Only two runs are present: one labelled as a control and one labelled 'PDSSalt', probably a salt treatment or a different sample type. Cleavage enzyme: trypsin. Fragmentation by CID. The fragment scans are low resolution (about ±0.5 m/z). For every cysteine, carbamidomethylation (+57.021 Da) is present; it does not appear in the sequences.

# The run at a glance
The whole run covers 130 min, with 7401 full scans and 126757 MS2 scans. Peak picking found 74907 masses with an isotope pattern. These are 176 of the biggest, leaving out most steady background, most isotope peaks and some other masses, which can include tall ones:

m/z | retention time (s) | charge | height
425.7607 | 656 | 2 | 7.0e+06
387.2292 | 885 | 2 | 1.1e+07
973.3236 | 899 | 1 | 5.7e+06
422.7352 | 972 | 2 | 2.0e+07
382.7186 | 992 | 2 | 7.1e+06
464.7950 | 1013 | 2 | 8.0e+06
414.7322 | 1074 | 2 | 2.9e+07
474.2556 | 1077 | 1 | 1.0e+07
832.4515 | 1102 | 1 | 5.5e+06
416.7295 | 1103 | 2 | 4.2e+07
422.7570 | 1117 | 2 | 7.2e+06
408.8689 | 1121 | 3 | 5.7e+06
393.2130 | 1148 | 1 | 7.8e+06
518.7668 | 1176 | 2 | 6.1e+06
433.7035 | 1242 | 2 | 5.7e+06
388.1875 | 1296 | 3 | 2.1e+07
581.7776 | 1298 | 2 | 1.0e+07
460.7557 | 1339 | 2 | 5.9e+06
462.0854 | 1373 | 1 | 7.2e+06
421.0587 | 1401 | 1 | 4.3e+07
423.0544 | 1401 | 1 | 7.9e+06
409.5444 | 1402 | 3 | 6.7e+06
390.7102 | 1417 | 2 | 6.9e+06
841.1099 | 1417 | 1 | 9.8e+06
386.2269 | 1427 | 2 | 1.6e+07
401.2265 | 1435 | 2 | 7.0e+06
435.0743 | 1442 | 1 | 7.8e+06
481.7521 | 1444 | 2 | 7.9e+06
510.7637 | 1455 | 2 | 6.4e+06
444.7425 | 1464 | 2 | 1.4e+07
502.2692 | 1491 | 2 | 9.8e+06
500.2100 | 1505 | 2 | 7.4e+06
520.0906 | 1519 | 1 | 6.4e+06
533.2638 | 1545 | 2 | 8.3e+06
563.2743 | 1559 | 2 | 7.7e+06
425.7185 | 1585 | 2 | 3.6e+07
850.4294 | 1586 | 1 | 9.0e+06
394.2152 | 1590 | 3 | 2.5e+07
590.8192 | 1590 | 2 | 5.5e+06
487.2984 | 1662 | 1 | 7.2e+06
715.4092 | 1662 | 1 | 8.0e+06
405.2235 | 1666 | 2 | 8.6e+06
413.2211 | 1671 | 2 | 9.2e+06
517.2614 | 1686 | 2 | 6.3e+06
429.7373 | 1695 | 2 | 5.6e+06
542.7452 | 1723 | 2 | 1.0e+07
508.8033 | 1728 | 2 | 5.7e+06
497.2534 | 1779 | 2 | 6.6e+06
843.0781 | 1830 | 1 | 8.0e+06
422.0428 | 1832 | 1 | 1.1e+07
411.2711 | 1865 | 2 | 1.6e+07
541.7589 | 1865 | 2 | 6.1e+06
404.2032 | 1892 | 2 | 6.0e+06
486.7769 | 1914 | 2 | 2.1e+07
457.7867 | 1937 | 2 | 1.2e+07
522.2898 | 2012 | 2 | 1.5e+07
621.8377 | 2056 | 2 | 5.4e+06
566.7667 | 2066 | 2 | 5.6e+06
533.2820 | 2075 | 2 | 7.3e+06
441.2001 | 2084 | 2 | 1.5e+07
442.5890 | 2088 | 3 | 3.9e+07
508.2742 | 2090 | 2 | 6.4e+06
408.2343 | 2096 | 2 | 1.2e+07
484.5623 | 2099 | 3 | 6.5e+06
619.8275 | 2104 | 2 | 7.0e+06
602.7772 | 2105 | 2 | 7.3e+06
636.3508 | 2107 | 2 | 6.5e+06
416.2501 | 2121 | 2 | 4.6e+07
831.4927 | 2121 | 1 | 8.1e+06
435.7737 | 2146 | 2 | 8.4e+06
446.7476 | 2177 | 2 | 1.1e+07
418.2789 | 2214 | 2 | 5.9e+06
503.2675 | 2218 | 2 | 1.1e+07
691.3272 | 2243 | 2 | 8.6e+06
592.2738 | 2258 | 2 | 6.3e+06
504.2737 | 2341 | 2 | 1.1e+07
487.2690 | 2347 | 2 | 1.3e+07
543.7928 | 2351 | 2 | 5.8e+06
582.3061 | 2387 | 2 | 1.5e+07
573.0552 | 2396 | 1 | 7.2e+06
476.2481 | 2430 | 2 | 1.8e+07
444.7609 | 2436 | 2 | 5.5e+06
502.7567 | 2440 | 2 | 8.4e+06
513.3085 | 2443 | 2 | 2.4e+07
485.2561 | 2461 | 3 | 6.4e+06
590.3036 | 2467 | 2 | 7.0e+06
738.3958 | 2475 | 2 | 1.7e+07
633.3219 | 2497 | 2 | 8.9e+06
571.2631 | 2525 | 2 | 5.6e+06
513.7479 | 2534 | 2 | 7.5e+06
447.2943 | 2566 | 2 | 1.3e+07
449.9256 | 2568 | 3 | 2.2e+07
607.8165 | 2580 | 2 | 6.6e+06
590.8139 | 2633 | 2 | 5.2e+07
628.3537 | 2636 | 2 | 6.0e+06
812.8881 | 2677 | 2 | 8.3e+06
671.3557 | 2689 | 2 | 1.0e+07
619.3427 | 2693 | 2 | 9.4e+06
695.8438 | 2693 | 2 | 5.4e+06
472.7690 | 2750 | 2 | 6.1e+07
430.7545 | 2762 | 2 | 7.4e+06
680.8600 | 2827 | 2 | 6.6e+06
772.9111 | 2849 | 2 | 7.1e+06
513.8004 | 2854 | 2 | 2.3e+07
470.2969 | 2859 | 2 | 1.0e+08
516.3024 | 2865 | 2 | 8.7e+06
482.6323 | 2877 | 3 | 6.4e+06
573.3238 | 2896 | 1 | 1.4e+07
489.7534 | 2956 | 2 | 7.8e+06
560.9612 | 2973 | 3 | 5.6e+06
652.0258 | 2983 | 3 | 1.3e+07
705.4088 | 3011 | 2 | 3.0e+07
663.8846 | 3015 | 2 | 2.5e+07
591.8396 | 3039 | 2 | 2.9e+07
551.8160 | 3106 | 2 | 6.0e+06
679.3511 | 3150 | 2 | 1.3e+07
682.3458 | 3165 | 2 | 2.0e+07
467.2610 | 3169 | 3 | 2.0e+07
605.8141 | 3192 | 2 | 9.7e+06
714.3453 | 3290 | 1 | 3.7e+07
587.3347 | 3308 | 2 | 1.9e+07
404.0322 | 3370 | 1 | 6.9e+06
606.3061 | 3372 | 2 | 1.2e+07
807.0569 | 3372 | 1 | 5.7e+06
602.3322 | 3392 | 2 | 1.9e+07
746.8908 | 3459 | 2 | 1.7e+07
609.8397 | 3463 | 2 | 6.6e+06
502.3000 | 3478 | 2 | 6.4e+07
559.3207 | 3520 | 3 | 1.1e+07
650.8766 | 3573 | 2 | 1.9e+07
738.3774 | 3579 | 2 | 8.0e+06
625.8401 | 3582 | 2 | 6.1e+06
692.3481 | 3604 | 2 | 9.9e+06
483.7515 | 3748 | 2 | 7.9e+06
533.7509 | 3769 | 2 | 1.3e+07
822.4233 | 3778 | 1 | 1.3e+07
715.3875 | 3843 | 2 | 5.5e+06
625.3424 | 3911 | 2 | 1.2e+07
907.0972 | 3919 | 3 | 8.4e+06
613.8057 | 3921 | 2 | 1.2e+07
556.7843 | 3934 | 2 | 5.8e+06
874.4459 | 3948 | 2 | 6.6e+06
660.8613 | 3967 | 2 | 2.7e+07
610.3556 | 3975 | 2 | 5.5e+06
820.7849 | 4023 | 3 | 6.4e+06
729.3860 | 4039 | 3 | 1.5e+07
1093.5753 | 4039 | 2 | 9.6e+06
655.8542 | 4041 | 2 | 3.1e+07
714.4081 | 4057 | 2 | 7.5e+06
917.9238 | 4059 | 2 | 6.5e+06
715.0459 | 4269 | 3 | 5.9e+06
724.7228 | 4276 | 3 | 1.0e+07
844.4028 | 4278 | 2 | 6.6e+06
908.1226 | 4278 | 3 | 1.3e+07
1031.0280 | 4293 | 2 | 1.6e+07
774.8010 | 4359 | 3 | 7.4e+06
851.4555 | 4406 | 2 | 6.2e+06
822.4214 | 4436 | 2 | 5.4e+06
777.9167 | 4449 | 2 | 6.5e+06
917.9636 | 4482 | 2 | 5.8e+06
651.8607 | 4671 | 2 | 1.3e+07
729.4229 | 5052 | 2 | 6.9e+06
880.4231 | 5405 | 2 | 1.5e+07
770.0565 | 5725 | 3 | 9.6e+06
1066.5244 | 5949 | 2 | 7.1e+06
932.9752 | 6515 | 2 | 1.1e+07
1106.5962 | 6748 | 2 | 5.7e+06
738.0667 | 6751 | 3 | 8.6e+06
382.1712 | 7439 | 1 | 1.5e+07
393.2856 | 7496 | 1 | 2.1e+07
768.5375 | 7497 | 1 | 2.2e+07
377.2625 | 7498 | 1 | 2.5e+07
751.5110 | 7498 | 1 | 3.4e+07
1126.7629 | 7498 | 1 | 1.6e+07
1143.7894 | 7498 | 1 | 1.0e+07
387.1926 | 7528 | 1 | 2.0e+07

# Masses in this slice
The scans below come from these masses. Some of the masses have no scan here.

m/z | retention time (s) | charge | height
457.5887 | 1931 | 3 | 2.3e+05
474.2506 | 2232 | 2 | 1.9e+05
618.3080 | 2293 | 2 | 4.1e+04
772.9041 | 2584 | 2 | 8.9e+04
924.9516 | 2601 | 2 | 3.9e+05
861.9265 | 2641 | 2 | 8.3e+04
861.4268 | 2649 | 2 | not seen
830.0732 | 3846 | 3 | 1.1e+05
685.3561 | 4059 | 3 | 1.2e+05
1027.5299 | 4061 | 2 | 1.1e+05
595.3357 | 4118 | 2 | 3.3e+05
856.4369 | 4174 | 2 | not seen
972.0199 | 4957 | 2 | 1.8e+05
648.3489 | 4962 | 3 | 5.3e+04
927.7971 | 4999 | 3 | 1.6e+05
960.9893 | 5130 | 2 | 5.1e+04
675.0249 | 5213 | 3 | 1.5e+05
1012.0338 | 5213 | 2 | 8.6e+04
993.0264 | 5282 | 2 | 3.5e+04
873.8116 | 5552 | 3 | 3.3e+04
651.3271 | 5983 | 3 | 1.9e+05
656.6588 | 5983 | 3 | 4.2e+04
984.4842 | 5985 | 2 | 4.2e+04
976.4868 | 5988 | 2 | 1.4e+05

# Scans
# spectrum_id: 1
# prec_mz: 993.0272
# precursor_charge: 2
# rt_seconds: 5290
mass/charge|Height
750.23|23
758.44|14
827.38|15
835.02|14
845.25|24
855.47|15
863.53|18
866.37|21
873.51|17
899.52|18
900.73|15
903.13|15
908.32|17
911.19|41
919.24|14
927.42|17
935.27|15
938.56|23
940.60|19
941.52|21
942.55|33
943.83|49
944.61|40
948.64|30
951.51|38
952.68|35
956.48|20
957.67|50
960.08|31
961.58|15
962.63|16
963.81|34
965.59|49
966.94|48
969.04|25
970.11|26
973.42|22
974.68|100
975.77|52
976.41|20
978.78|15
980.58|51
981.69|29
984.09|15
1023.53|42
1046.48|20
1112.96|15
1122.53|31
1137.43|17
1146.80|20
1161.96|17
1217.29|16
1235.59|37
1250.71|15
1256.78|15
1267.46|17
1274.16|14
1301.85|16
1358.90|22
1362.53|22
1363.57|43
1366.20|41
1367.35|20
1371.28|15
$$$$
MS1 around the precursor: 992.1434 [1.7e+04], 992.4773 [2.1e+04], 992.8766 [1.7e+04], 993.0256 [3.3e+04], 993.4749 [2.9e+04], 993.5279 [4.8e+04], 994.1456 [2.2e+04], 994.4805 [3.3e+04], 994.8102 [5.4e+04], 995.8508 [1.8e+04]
Putative peptide: IITSFTSLVDSADFLEVK, probability 90%
Explained peaks:
908.32 → y8+
1023.53 → y9+
1122.53 → y10+
1235.59 → y11+
863.53 → b8+
962.63 → b9+
750.23 → y6+ or b7+
984.09 → prec-H2O++

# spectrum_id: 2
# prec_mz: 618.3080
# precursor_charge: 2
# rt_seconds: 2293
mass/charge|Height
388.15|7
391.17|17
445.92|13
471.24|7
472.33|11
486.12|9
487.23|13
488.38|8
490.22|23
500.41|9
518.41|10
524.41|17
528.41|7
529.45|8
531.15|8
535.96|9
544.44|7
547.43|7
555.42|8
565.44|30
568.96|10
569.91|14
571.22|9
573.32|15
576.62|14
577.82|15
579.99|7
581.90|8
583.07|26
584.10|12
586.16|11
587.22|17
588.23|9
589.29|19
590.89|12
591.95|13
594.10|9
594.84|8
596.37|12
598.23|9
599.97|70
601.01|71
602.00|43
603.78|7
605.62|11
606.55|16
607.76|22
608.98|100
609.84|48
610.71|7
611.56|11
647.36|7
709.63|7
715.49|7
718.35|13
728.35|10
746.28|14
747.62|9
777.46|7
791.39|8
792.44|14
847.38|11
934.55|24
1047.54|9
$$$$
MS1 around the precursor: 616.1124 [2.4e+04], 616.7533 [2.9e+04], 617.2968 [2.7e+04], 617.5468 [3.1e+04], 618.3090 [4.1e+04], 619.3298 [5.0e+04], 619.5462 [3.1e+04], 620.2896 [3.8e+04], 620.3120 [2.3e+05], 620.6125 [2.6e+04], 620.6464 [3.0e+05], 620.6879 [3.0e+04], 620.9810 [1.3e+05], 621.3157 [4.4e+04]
Putative peptide: TSLSEEVVESR, probability 98%
Explained peaks:
391.17 → y3+
490.22 → y4+
589.29 → y5+
718.35 → y6+
847.38 → y7+
934.55 → y8+
1047.54 → y9+
524.41 → y9++
647.36 → b6+
746.28 → b7+
728.35 → b7-H2O+
608.98 → prec-H2O++

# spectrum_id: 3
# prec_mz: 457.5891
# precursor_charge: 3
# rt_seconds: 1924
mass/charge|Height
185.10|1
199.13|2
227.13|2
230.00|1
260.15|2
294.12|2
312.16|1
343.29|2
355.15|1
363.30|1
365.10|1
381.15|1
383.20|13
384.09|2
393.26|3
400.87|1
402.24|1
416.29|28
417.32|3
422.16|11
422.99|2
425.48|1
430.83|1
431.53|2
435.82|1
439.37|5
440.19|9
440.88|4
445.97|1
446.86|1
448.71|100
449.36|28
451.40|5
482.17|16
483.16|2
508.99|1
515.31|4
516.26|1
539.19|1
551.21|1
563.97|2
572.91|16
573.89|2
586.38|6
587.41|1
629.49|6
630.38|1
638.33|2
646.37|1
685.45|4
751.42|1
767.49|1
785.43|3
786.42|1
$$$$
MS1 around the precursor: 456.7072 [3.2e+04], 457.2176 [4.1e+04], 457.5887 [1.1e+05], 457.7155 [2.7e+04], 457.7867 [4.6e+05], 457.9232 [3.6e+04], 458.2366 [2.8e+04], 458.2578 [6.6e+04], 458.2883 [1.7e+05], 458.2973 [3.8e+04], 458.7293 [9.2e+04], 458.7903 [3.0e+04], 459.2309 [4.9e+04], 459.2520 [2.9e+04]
Putative peptide: LLKPSADDEAALK, probability 99%
Explained peaks:
572.91 → y11++
629.49 → y12++

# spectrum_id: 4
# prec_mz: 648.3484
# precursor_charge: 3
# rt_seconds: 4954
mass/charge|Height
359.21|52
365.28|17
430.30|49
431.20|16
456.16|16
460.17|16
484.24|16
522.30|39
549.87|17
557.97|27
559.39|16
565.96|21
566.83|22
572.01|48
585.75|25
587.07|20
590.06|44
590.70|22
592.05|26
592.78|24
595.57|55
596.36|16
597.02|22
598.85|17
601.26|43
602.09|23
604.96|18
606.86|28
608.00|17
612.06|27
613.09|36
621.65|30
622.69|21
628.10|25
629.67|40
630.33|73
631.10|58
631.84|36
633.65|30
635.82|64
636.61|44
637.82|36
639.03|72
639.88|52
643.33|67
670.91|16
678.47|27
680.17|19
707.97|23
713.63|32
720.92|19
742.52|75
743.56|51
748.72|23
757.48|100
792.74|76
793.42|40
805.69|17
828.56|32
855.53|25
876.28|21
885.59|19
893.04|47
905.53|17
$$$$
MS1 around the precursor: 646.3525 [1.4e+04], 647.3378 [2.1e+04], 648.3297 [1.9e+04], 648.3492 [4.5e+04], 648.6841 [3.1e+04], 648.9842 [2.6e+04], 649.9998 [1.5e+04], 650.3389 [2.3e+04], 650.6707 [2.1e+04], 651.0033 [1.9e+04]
Putative peptide: GTPGFSGADLANLVNVAALR, probability 90%
Explained peaks:
359.21 → y3+
430.30 → y4+
643.33 → y6+
855.53 → y8+
893.04 → y18++
460.17 → b5+
601.26 → b13++
707.97 → b15++
757.48 → b16++
828.56 → b18++
742.52 → y7+ or y15++
431.20 → y4+ M+1

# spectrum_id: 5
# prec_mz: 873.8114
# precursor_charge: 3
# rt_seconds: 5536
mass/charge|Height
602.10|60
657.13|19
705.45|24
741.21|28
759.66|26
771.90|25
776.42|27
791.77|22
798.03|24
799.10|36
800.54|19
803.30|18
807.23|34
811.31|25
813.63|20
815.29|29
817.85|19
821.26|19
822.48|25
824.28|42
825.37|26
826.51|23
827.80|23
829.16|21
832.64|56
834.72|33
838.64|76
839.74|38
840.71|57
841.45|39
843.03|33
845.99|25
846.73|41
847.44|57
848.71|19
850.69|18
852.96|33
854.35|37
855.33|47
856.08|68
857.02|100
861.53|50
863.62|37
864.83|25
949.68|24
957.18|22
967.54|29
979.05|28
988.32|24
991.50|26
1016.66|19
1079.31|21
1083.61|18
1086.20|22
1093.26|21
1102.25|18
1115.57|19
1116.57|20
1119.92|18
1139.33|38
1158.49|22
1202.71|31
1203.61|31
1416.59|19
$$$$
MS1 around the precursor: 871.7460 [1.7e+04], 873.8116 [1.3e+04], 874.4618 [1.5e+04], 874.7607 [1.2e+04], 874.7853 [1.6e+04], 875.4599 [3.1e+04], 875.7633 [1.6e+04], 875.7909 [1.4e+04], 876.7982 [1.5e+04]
Putative peptide: unidentified

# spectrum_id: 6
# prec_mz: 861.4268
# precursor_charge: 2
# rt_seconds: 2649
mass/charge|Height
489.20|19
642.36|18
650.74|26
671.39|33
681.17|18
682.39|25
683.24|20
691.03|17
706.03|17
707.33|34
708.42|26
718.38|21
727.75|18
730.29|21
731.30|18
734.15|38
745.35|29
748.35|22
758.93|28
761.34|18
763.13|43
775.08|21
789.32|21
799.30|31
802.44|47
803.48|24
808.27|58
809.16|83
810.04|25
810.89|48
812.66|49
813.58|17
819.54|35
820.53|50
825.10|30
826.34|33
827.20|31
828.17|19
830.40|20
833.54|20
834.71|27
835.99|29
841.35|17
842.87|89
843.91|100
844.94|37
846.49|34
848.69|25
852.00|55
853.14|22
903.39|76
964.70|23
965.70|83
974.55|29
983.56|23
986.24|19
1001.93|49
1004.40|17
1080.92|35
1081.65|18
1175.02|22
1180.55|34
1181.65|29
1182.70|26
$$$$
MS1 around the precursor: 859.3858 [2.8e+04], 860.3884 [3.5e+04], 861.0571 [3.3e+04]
Putative peptide: ENVEYIAGGATQNSIR, probability 90%
Explained peaks:
489.20 → y4+
718.38 → y6+
789.32 → y7+
846.49 → y8+
903.39 → y9+
974.55 → y10+
748.35 → b6+
819.54 → b7+
1004.40 → b10+
730.29 → b6-H2O+
802.44 → b7-NH3+
803.48 → b7-NH3+ M+1

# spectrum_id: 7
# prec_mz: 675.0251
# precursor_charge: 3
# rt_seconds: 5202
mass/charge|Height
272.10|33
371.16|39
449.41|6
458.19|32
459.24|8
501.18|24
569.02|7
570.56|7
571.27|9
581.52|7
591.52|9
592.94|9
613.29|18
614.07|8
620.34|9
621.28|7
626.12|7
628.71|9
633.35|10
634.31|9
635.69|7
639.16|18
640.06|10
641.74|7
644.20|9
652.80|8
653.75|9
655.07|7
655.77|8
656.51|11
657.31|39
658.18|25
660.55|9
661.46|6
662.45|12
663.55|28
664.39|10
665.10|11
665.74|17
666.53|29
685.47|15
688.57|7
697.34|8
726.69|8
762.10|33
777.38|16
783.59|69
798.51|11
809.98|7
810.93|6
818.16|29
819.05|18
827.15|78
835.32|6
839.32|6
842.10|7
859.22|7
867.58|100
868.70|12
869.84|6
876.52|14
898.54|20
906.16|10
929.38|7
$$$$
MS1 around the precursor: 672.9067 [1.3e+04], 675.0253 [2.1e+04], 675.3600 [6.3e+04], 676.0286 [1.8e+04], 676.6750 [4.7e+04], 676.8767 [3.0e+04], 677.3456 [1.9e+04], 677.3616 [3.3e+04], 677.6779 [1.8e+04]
Putative peptide: ASDLNPVWNEVLNLSVPR, probability 99%
Explained peaks:
272.10 → y2+
371.16 → y3+
458.19 → y4+
571.27 → y5+
685.47 → y6+
798.51 → y7+
449.41 → y8++
762.10 → y13++
501.18 → b5+
697.34 → b7+
613.29 → b11++
783.59 → b14++
827.15 → b15++
876.52 → b16++
809.98 → y14-H2O++
867.58 → b16-H2O++
459.24 → y4+ M+1

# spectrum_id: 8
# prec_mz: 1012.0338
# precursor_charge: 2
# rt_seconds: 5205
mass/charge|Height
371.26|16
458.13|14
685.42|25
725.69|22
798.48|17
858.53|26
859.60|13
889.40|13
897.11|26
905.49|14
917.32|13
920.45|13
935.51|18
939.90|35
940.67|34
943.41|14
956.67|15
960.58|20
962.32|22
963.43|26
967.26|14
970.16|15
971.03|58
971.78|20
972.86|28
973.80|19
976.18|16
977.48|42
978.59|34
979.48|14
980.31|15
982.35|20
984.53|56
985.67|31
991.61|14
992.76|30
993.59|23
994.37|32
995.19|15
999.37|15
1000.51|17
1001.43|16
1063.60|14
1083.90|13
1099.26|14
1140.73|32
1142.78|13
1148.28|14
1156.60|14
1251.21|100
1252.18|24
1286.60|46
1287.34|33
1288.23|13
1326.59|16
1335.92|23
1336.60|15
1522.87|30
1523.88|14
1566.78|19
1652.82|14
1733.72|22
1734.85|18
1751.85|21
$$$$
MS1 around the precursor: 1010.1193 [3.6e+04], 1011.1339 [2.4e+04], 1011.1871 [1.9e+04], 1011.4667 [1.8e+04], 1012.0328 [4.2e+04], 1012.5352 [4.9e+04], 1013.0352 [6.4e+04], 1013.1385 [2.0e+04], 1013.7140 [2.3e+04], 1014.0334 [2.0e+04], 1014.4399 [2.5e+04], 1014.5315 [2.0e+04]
Same neutral mass as scan 7, in a different charge state and at about the same time. Shared peaks include that scan's y3+, y4+, y6+ and y7+.
Putative peptide: ASDLNPVWNEVLNLSVPR, probability 99%
Explained peaks:
371.26 → y3+
458.13 → y4+
685.42 → y6+
798.48 → y7+
1140.73 → y10+
1326.59 → y11+
1522.87 → y13+
1652.82 → b15+
1751.85 → b16+
1523.88 → y13+ M+1

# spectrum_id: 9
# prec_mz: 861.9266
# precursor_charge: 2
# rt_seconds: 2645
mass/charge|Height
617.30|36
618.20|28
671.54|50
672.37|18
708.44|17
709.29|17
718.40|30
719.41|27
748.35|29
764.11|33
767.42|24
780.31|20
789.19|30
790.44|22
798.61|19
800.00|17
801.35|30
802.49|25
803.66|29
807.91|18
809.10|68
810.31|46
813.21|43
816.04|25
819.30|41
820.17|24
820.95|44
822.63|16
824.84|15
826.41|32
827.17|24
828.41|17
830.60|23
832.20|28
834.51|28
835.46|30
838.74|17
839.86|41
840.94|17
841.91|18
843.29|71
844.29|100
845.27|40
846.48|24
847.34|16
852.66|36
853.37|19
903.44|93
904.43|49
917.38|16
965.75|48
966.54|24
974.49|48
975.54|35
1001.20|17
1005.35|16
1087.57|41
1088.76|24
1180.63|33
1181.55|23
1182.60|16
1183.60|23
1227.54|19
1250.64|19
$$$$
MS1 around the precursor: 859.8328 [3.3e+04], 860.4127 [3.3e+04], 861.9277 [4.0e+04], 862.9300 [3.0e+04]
Putative peptide: ENVEYIAGGATQNSIR at M+1, probability 99%
Explained peaks:
617.30 → y5+
718.40 → y6+
903.44 → y9+
974.49 → y10+
1087.57 → y11+
1250.64 → y12+
748.35 → b6+
819.30 → b7+
801.35 → b7-H2O+
852.66 → prec-H2O++
820.17 → b7+ M+1
904.43 → y9+ M+1
975.54 → y10+ M+1
1088.76 → y11+ M+1

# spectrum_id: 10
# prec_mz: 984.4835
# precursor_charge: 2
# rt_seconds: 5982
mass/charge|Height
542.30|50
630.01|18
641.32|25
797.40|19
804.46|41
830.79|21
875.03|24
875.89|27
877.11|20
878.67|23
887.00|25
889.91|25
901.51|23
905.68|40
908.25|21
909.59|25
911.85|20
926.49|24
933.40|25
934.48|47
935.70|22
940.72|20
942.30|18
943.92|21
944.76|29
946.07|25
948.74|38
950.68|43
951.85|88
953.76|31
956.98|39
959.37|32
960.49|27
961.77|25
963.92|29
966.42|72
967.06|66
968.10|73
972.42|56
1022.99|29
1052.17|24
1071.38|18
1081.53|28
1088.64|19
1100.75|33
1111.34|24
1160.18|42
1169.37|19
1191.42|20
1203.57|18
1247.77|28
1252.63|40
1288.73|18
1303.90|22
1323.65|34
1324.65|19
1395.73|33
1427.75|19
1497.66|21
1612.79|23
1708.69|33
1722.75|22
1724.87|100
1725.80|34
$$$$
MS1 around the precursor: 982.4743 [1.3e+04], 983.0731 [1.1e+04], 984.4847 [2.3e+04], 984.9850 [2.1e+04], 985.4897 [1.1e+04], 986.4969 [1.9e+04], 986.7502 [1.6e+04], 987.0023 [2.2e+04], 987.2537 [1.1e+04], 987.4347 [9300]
Putative peptide: DTESLVAAM[+15.9949]ETYVANIPK, probability 99%
Explained peaks:
542.30 → y5+
641.32 → y6+
804.46 → y7+
905.68 → y8+
1252.63 → y11+
1323.65 → y12+
934.48 → b9+
1497.66 → b14+
1724.87 → b16+
1324.65 → y12+ M+1
1725.80 → b16+ M+1

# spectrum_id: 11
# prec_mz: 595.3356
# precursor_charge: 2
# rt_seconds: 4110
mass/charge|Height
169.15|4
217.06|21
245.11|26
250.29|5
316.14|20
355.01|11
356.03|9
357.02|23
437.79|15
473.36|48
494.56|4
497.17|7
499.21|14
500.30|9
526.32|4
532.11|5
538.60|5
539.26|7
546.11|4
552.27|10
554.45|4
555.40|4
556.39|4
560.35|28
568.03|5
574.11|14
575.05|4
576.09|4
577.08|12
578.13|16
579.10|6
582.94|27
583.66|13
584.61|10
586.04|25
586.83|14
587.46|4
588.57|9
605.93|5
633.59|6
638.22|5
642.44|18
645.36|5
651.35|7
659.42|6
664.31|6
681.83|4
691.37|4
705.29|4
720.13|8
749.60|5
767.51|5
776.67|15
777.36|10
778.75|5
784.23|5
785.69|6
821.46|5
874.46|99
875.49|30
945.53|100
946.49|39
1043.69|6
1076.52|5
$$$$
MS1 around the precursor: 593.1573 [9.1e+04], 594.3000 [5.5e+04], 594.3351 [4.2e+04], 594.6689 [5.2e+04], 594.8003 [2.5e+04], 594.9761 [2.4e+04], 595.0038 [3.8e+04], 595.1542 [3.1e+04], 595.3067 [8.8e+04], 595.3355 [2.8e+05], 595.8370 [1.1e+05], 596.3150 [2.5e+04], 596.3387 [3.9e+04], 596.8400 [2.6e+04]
Putative peptide: IMAPIFADLAK, probability 99%
Explained peaks:
664.31 → y6+
777.36 → y7+
874.46 → y8+
437.79 → y8++
945.53 → y9+
473.36 → y9++
1076.52 → y10+
245.11 → b2+
316.14 → b3+
526.32 → b5+
1043.69 → b10+
499.21 → y5-H2O+
217.06 → a2+
645.36 → a6+
875.49 → y8+ M+1
946.49 → y9+ M+1

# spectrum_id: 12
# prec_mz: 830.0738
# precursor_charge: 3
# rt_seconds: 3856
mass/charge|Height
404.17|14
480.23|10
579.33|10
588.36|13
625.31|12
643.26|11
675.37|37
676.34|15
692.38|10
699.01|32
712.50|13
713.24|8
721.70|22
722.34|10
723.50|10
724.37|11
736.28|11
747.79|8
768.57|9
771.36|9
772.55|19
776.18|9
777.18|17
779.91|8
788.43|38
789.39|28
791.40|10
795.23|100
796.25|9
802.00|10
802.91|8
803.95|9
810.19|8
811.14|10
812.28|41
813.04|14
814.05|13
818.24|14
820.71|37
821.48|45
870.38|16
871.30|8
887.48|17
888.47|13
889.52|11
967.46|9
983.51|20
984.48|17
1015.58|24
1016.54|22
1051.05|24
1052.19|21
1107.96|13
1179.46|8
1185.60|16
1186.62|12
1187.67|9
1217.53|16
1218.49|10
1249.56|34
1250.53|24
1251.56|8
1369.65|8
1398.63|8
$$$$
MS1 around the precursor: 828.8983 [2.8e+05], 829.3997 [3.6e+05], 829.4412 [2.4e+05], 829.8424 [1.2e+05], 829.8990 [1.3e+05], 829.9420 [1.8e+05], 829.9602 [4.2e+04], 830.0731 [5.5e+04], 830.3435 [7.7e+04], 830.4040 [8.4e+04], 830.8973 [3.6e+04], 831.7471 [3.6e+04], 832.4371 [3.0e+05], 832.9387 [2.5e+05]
Putative peptide: no reliable match

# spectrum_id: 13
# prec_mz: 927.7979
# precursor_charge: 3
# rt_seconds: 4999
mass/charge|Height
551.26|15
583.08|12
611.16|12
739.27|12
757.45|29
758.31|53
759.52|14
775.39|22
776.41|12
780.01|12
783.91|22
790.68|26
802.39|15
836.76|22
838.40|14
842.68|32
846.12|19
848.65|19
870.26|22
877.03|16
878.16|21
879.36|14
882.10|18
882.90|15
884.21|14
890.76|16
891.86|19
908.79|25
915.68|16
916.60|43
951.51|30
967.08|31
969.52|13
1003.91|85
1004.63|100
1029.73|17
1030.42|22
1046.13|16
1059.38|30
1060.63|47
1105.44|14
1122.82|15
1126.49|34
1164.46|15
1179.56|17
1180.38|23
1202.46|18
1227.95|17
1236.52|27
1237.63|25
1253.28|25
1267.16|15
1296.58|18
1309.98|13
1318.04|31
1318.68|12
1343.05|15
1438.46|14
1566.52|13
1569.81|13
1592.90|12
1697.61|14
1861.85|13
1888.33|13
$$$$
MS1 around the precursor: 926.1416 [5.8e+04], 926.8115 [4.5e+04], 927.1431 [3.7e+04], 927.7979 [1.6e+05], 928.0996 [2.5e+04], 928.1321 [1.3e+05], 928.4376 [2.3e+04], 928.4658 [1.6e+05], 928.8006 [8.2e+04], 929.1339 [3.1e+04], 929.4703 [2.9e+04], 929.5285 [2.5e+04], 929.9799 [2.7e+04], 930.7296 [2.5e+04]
Putative peptide: NTTTMLLPSDAGNPSSMIAQSLQIYK, probability 60%
Explained peaks:
551.26 → y4+
790.68 → y14++
1003.91 → y19++
1060.63 → y20++
775.39 → b7+
1202.46 → b12+
916.60 → b18++
1059.38 → b21++
1180.38 → b23++
1236.52 → b24++
1318.04 → b25++
757.45 → b7-H2O+
758.31 → b7-NH3+
776.41 → b7+ M+1

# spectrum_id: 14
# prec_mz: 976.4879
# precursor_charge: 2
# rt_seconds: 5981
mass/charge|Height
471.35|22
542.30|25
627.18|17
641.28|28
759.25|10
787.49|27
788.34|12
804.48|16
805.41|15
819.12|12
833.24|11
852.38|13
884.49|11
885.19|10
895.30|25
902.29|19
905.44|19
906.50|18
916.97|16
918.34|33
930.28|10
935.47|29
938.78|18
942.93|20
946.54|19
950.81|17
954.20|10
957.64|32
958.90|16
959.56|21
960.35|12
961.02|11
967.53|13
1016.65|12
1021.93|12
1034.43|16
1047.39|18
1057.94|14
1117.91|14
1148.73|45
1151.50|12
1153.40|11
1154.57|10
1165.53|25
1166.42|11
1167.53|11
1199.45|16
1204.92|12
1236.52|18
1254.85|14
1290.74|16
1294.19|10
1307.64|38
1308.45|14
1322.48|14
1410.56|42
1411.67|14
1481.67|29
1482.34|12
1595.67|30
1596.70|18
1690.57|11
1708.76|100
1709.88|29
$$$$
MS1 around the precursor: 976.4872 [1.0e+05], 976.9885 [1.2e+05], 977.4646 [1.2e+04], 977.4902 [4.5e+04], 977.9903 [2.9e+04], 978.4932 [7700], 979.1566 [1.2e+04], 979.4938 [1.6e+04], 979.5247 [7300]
Relative to scan 10, this peptide measures about 15.99 Da lighter. Shared peaks include that scan's y5+, y6+, y7+ and y8+. Shifted by that mass: that scan's b9+ to 918.34, b14+ to 1481.67, b16+ to 1708.76, y11+ to 1236.52, y12+ to 1307.64.
Putative peptide: DTESLVAAMETYVANIPK, probability 99%
Explained peaks:
471.35 → y4+
542.30 → y5+
641.28 → y6+
804.48 → y7+
905.44 → y8+
1034.43 → y9+
1165.53 → y10+
1236.52 → y11+
1307.64 → y12+
918.34 → b9+
1047.39 → b10+
1410.56 → b13+
1481.67 → b14+
1595.67 → b15+
1708.76 → b16+
627.18 → b6-H2O+
759.25 → a8+
967.53 → prec-H2O++
1166.42 → y10+ M+1
1308.45 → y12+ M+1
1411.67 → b13+ M+1
1596.70 → b15+ M+1
1709.88 → b16+ M+1

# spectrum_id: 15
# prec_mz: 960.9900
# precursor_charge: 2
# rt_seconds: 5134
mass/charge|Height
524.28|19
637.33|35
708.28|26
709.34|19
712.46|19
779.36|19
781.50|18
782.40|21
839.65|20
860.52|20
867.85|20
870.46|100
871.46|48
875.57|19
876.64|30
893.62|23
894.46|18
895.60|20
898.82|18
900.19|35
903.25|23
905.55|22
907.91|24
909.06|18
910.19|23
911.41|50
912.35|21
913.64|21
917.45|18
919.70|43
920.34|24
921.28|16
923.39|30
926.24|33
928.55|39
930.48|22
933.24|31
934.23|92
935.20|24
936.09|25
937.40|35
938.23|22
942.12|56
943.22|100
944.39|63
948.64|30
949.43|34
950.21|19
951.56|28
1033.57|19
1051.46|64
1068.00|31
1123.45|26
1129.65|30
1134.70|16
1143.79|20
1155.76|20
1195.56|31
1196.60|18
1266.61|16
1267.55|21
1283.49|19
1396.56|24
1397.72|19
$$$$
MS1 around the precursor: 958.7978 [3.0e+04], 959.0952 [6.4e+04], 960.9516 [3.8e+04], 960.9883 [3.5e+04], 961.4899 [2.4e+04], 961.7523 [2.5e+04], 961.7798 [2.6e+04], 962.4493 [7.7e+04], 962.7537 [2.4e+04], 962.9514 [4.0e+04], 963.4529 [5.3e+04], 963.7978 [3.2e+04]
Putative peptide: SALDYLEMQPDLSALVR, probability 25%
Explained peaks:
870.46 → y8+
1129.65 → y10+
917.45 → y16++
923.39 → b8+
1051.46 → b9+
1033.57 → b9-H2O+
871.46 → y8+ M+1

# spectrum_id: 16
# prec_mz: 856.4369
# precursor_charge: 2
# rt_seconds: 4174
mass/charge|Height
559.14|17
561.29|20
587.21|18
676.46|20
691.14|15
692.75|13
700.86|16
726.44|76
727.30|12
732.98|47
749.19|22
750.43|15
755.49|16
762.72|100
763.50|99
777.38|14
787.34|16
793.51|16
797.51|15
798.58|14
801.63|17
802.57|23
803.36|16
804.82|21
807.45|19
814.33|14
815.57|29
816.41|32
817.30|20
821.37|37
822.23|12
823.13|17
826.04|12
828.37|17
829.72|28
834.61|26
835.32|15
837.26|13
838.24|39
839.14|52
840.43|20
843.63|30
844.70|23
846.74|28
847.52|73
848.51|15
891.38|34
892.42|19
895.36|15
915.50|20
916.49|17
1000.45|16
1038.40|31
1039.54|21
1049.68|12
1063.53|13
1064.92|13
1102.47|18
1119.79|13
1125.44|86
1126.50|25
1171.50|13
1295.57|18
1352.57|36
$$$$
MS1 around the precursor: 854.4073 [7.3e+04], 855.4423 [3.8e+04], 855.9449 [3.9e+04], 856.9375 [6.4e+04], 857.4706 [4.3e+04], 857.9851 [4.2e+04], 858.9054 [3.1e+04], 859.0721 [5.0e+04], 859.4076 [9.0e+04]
Putative peptide: LFVGGLSFNTDEGSLR, probability 99%
Explained peaks:
561.29 → y5+
777.38 → y7+
891.38 → y8+
1038.40 → y9+
1125.44 → y10+
1295.57 → y12+
1352.57 → y13+
726.44 → y14++
587.21 → b6+
821.37 → b8+
847.52 → prec-H2O++
822.23 → b8+ M+1
892.42 → y8+ M+1
1039.54 → y9+ M+1
1126.50 → y10+ M+1

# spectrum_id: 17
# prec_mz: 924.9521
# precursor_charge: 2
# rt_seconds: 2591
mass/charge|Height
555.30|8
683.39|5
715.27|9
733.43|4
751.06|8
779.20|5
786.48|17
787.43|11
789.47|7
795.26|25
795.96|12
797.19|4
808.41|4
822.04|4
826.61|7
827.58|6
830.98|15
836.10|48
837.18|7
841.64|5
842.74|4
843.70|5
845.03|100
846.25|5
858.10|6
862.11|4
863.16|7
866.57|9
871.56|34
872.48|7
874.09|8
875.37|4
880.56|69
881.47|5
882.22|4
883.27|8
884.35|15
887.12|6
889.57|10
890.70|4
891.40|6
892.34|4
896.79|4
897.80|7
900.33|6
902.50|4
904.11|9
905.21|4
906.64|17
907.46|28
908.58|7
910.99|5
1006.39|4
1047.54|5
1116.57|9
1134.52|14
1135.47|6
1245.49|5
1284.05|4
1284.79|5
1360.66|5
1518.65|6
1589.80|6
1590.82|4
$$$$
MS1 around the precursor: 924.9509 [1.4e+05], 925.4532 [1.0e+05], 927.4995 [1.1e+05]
Putative peptide: SFIQQEGTDKPESAAVAA, probability 99%
Explained peaks:
1116.57 → y12+
1245.49 → y13+
733.43 → b6+
891.40 → b8+
1006.39 → b9+
1134.52 → b10+
1360.66 → b12+
1518.65 → b14+
1589.80 → b15+
795.26 → b15++
845.03 → b16++
880.56 → b17++
786.48 → b15-H2O++
836.10 → b16-H2O++
871.56 → b17-H2O++
715.27 → y8+ or b6-H2O+
751.06 → b14-H2O++ or y15++
892.34 → b8+ M+1
1135.47 → b10+ M+1
1590.82 → b15+ M+1

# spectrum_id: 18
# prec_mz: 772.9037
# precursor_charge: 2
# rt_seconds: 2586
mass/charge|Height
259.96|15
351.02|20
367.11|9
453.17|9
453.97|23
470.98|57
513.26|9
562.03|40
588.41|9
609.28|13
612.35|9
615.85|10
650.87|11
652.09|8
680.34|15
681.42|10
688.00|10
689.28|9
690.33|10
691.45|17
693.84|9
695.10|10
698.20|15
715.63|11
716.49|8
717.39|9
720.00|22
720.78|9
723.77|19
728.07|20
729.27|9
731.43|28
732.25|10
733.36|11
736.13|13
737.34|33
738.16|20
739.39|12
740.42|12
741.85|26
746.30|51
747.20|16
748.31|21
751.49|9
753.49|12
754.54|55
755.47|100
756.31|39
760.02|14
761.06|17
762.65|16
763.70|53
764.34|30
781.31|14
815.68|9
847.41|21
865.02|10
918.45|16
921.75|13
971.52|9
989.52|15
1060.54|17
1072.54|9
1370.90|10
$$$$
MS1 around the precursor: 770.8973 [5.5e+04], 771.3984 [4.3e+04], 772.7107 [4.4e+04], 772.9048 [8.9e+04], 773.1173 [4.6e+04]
Putative peptide: GGTGIVAAATGTDGQIR, probability 99%
Explained peaks:
588.41 → y5+
689.28 → y6+
746.30 → y7+
847.41 → y8+
918.45 → y9+
989.52 → y10+
1060.54 → y11+
698.20 → b9+
1072.54 → b13+
971.52 → y10-H2O+
609.28 → b8-H2O+
680.34 → b9-H2O+
781.31 → b10-H2O+
763.70 → prec-H2O++
747.20 → y7+ M+1

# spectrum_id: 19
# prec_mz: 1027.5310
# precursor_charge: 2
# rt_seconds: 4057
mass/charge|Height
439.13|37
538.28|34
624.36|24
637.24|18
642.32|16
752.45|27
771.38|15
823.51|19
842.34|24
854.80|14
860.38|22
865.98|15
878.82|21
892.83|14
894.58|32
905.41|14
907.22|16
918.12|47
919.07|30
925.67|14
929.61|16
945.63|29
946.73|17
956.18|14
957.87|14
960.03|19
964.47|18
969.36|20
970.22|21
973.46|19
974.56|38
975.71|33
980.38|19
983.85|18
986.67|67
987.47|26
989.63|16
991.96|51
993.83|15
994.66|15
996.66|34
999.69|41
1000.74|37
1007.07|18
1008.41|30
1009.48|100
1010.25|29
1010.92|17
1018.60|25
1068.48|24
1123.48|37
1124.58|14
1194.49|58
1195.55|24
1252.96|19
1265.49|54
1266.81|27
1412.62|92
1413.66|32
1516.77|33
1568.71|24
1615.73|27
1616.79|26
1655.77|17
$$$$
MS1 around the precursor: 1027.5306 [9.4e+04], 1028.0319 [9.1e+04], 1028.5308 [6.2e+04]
Putative peptide: LLATSGVFAADNAADVVTYR, probability 99%
Explained peaks:
439.13 → y3+
538.28 → y4+
637.24 → y5+
752.45 → y6+
823.51 → y7+
894.58 → y8+
1008.41 → y9+
1123.48 → y10+
1194.49 → y11+
1265.49 → y12+
1412.62 → y13+
1568.71 → y15+
1655.77 → y16+
878.82 → y17++
642.32 → b7+
860.38 → b9+
1516.77 → b16+
1615.73 → b17+
624.36 → b7-H2O+
771.38 → b8-H2O+
842.34 → b9-H2O+
1018.60 → prec-H2O++
1124.58 → y10+ M+1
1195.55 → y11+ M+1
1413.66 → y13+ M+1
1616.79 → b17+ M+1

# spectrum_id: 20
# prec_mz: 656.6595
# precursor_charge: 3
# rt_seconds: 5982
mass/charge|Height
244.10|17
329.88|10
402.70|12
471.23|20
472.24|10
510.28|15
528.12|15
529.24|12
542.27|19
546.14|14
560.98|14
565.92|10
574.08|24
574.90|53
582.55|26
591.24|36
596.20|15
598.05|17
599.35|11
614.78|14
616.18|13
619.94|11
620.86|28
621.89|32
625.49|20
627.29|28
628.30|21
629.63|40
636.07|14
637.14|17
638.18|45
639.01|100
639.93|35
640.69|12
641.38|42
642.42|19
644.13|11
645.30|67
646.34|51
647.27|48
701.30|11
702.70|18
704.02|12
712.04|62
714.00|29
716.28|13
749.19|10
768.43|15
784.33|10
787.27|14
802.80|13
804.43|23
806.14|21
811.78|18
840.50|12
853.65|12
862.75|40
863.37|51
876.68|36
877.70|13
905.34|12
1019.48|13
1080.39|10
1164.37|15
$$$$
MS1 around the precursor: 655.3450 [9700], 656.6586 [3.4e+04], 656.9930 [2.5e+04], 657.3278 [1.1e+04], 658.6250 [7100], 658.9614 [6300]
The same neutral mass as scan 10, in a different charge state and at about the same time. Recurring here: scan 10's y5+, y6+, y7+ and y8+.
Putative peptide: DTESLVAAM[+15.9949]ETYVANIPK, probability 99%
Explained peaks:
244.10 → y2+
471.23 → y4+
542.27 → y5+
641.38 → y6+
804.43 → y7+
402.70 → y7++
905.34 → y8+
591.24 → y10++
712.04 → y13++
768.43 → y14++
811.78 → y15++
876.68 → y16++
546.14 → b5+
645.30 → b6+
716.28 → b7+
787.27 → b8+
1164.37 → b11+
714.00 → b13++
749.19 → b14++
863.37 → b16++
528.12 → b5-H2O+
627.29 → b6-H2O+ or y11++
642.42 → y6+ M+1

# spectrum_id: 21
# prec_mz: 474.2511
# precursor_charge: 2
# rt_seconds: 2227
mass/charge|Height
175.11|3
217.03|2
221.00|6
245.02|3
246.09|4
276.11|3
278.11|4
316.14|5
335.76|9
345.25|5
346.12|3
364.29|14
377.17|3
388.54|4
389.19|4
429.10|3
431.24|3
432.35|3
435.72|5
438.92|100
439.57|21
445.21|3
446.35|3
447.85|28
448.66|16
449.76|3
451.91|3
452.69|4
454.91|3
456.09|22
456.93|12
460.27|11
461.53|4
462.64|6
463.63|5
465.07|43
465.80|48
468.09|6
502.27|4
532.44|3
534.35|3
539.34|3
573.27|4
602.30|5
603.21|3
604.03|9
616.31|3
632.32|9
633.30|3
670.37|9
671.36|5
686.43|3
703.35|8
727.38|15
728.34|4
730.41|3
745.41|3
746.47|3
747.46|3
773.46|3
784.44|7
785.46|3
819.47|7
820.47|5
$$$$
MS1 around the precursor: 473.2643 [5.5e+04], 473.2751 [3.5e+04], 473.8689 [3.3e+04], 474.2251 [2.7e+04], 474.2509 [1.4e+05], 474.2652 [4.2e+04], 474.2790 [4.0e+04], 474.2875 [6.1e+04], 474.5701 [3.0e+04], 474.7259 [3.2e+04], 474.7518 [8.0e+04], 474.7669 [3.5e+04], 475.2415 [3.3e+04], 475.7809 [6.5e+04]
Putative peptide: YGGPLDVAR, probability 99%
Explained peaks:
175.11 → y1+
246.09 → y2+
345.25 → y3+
460.27 → y4+
573.27 → y5+
670.37 → y6+
335.76 → y6++
727.38 → y7+
364.29 → y7++
784.44 → y8+
221.00 → b2+
278.11 → b3+
773.46 → b8+
745.41 → a8+
465.07 → prec-H2O++
671.36 → y6+ M+1
728.34 → y7+ M+1
785.46 → y8+ M+1

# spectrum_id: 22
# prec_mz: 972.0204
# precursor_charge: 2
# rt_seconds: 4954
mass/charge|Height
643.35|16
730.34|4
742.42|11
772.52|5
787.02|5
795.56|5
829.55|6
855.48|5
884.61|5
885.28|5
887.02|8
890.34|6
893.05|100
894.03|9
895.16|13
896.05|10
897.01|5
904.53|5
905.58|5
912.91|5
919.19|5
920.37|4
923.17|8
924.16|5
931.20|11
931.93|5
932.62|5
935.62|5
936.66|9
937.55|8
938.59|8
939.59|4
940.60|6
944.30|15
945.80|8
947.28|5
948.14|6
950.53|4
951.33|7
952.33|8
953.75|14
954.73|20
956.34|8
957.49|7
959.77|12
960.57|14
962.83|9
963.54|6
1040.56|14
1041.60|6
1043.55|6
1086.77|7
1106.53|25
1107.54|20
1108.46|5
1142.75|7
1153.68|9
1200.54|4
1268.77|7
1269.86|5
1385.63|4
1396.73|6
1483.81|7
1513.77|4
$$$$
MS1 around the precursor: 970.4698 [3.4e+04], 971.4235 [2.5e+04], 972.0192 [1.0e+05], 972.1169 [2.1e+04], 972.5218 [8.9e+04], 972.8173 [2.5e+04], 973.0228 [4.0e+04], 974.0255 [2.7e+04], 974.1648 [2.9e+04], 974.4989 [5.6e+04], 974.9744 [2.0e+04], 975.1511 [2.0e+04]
Same neutral mass as scan 4, in a different charge state and at about the same time. Shared peaks include scan 4's y6+, y8+ and y18++.
Putative peptide: GTPGFSGADLANLVNVAALR, probability 99%
Explained peaks:
643.35 → y6+
742.42 → y7+
855.48 → y8+
1040.56 → y10+
1153.68 → y11+
1268.77 → y12+
1483.81 → y15+
893.05 → y18++
1513.77 → b16+
885.28 → b10-H2O+
956.34 → b11-H2O+
962.83 → prec-H2O++
1041.60 → y10+ M+1
1269.86 → y12+ M+1

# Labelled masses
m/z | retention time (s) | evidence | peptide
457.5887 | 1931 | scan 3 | LLKPSADDEAALK
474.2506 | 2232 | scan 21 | YGGPLDVAR
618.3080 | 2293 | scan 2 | TSLSEEVVESR
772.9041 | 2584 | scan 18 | GGTGIVAAATGTDGQIR
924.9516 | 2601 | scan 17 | SFIQQEGTDKPESAAVAA
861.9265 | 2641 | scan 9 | ENVEYIAGGATQNSIR at M+1
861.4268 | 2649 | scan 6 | ENVEYIAGGATQNSIR
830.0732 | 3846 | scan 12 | not assigned
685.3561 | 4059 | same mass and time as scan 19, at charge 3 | LLATSGVFAADNAADVVTYR
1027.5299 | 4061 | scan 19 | LLATSGVFAADNAADVVTYR
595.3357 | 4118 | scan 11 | IMAPIFADLAK
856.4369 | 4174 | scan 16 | LFVGGLSFNTDEGSLR
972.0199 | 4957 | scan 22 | GTPGFSGADLANLVNVAALR
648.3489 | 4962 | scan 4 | GTPGFSGADLANLVNVAALR
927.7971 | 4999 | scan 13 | NTTTMLLPSDAGNPSSMIAQSLQIYK (uncertain)
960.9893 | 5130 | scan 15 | SALDYLEMQPDLSALVR (only a guess)
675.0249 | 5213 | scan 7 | ASDLNPVWNEVLNLSVPR
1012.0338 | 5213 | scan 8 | ASDLNPVWNEVLNLSVPR
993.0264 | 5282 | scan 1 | IITSFTSLVDSADFLEVK
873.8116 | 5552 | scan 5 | not assigned
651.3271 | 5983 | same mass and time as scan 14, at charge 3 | DTESLVAAMETYVANIPK
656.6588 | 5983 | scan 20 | DTESLVAAM[+15.9949]ETYVANIPK
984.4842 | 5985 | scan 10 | DTESLVAAM[+15.9949]ETYVANIPK
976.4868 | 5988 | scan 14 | DTESLVAAMETYVANIPK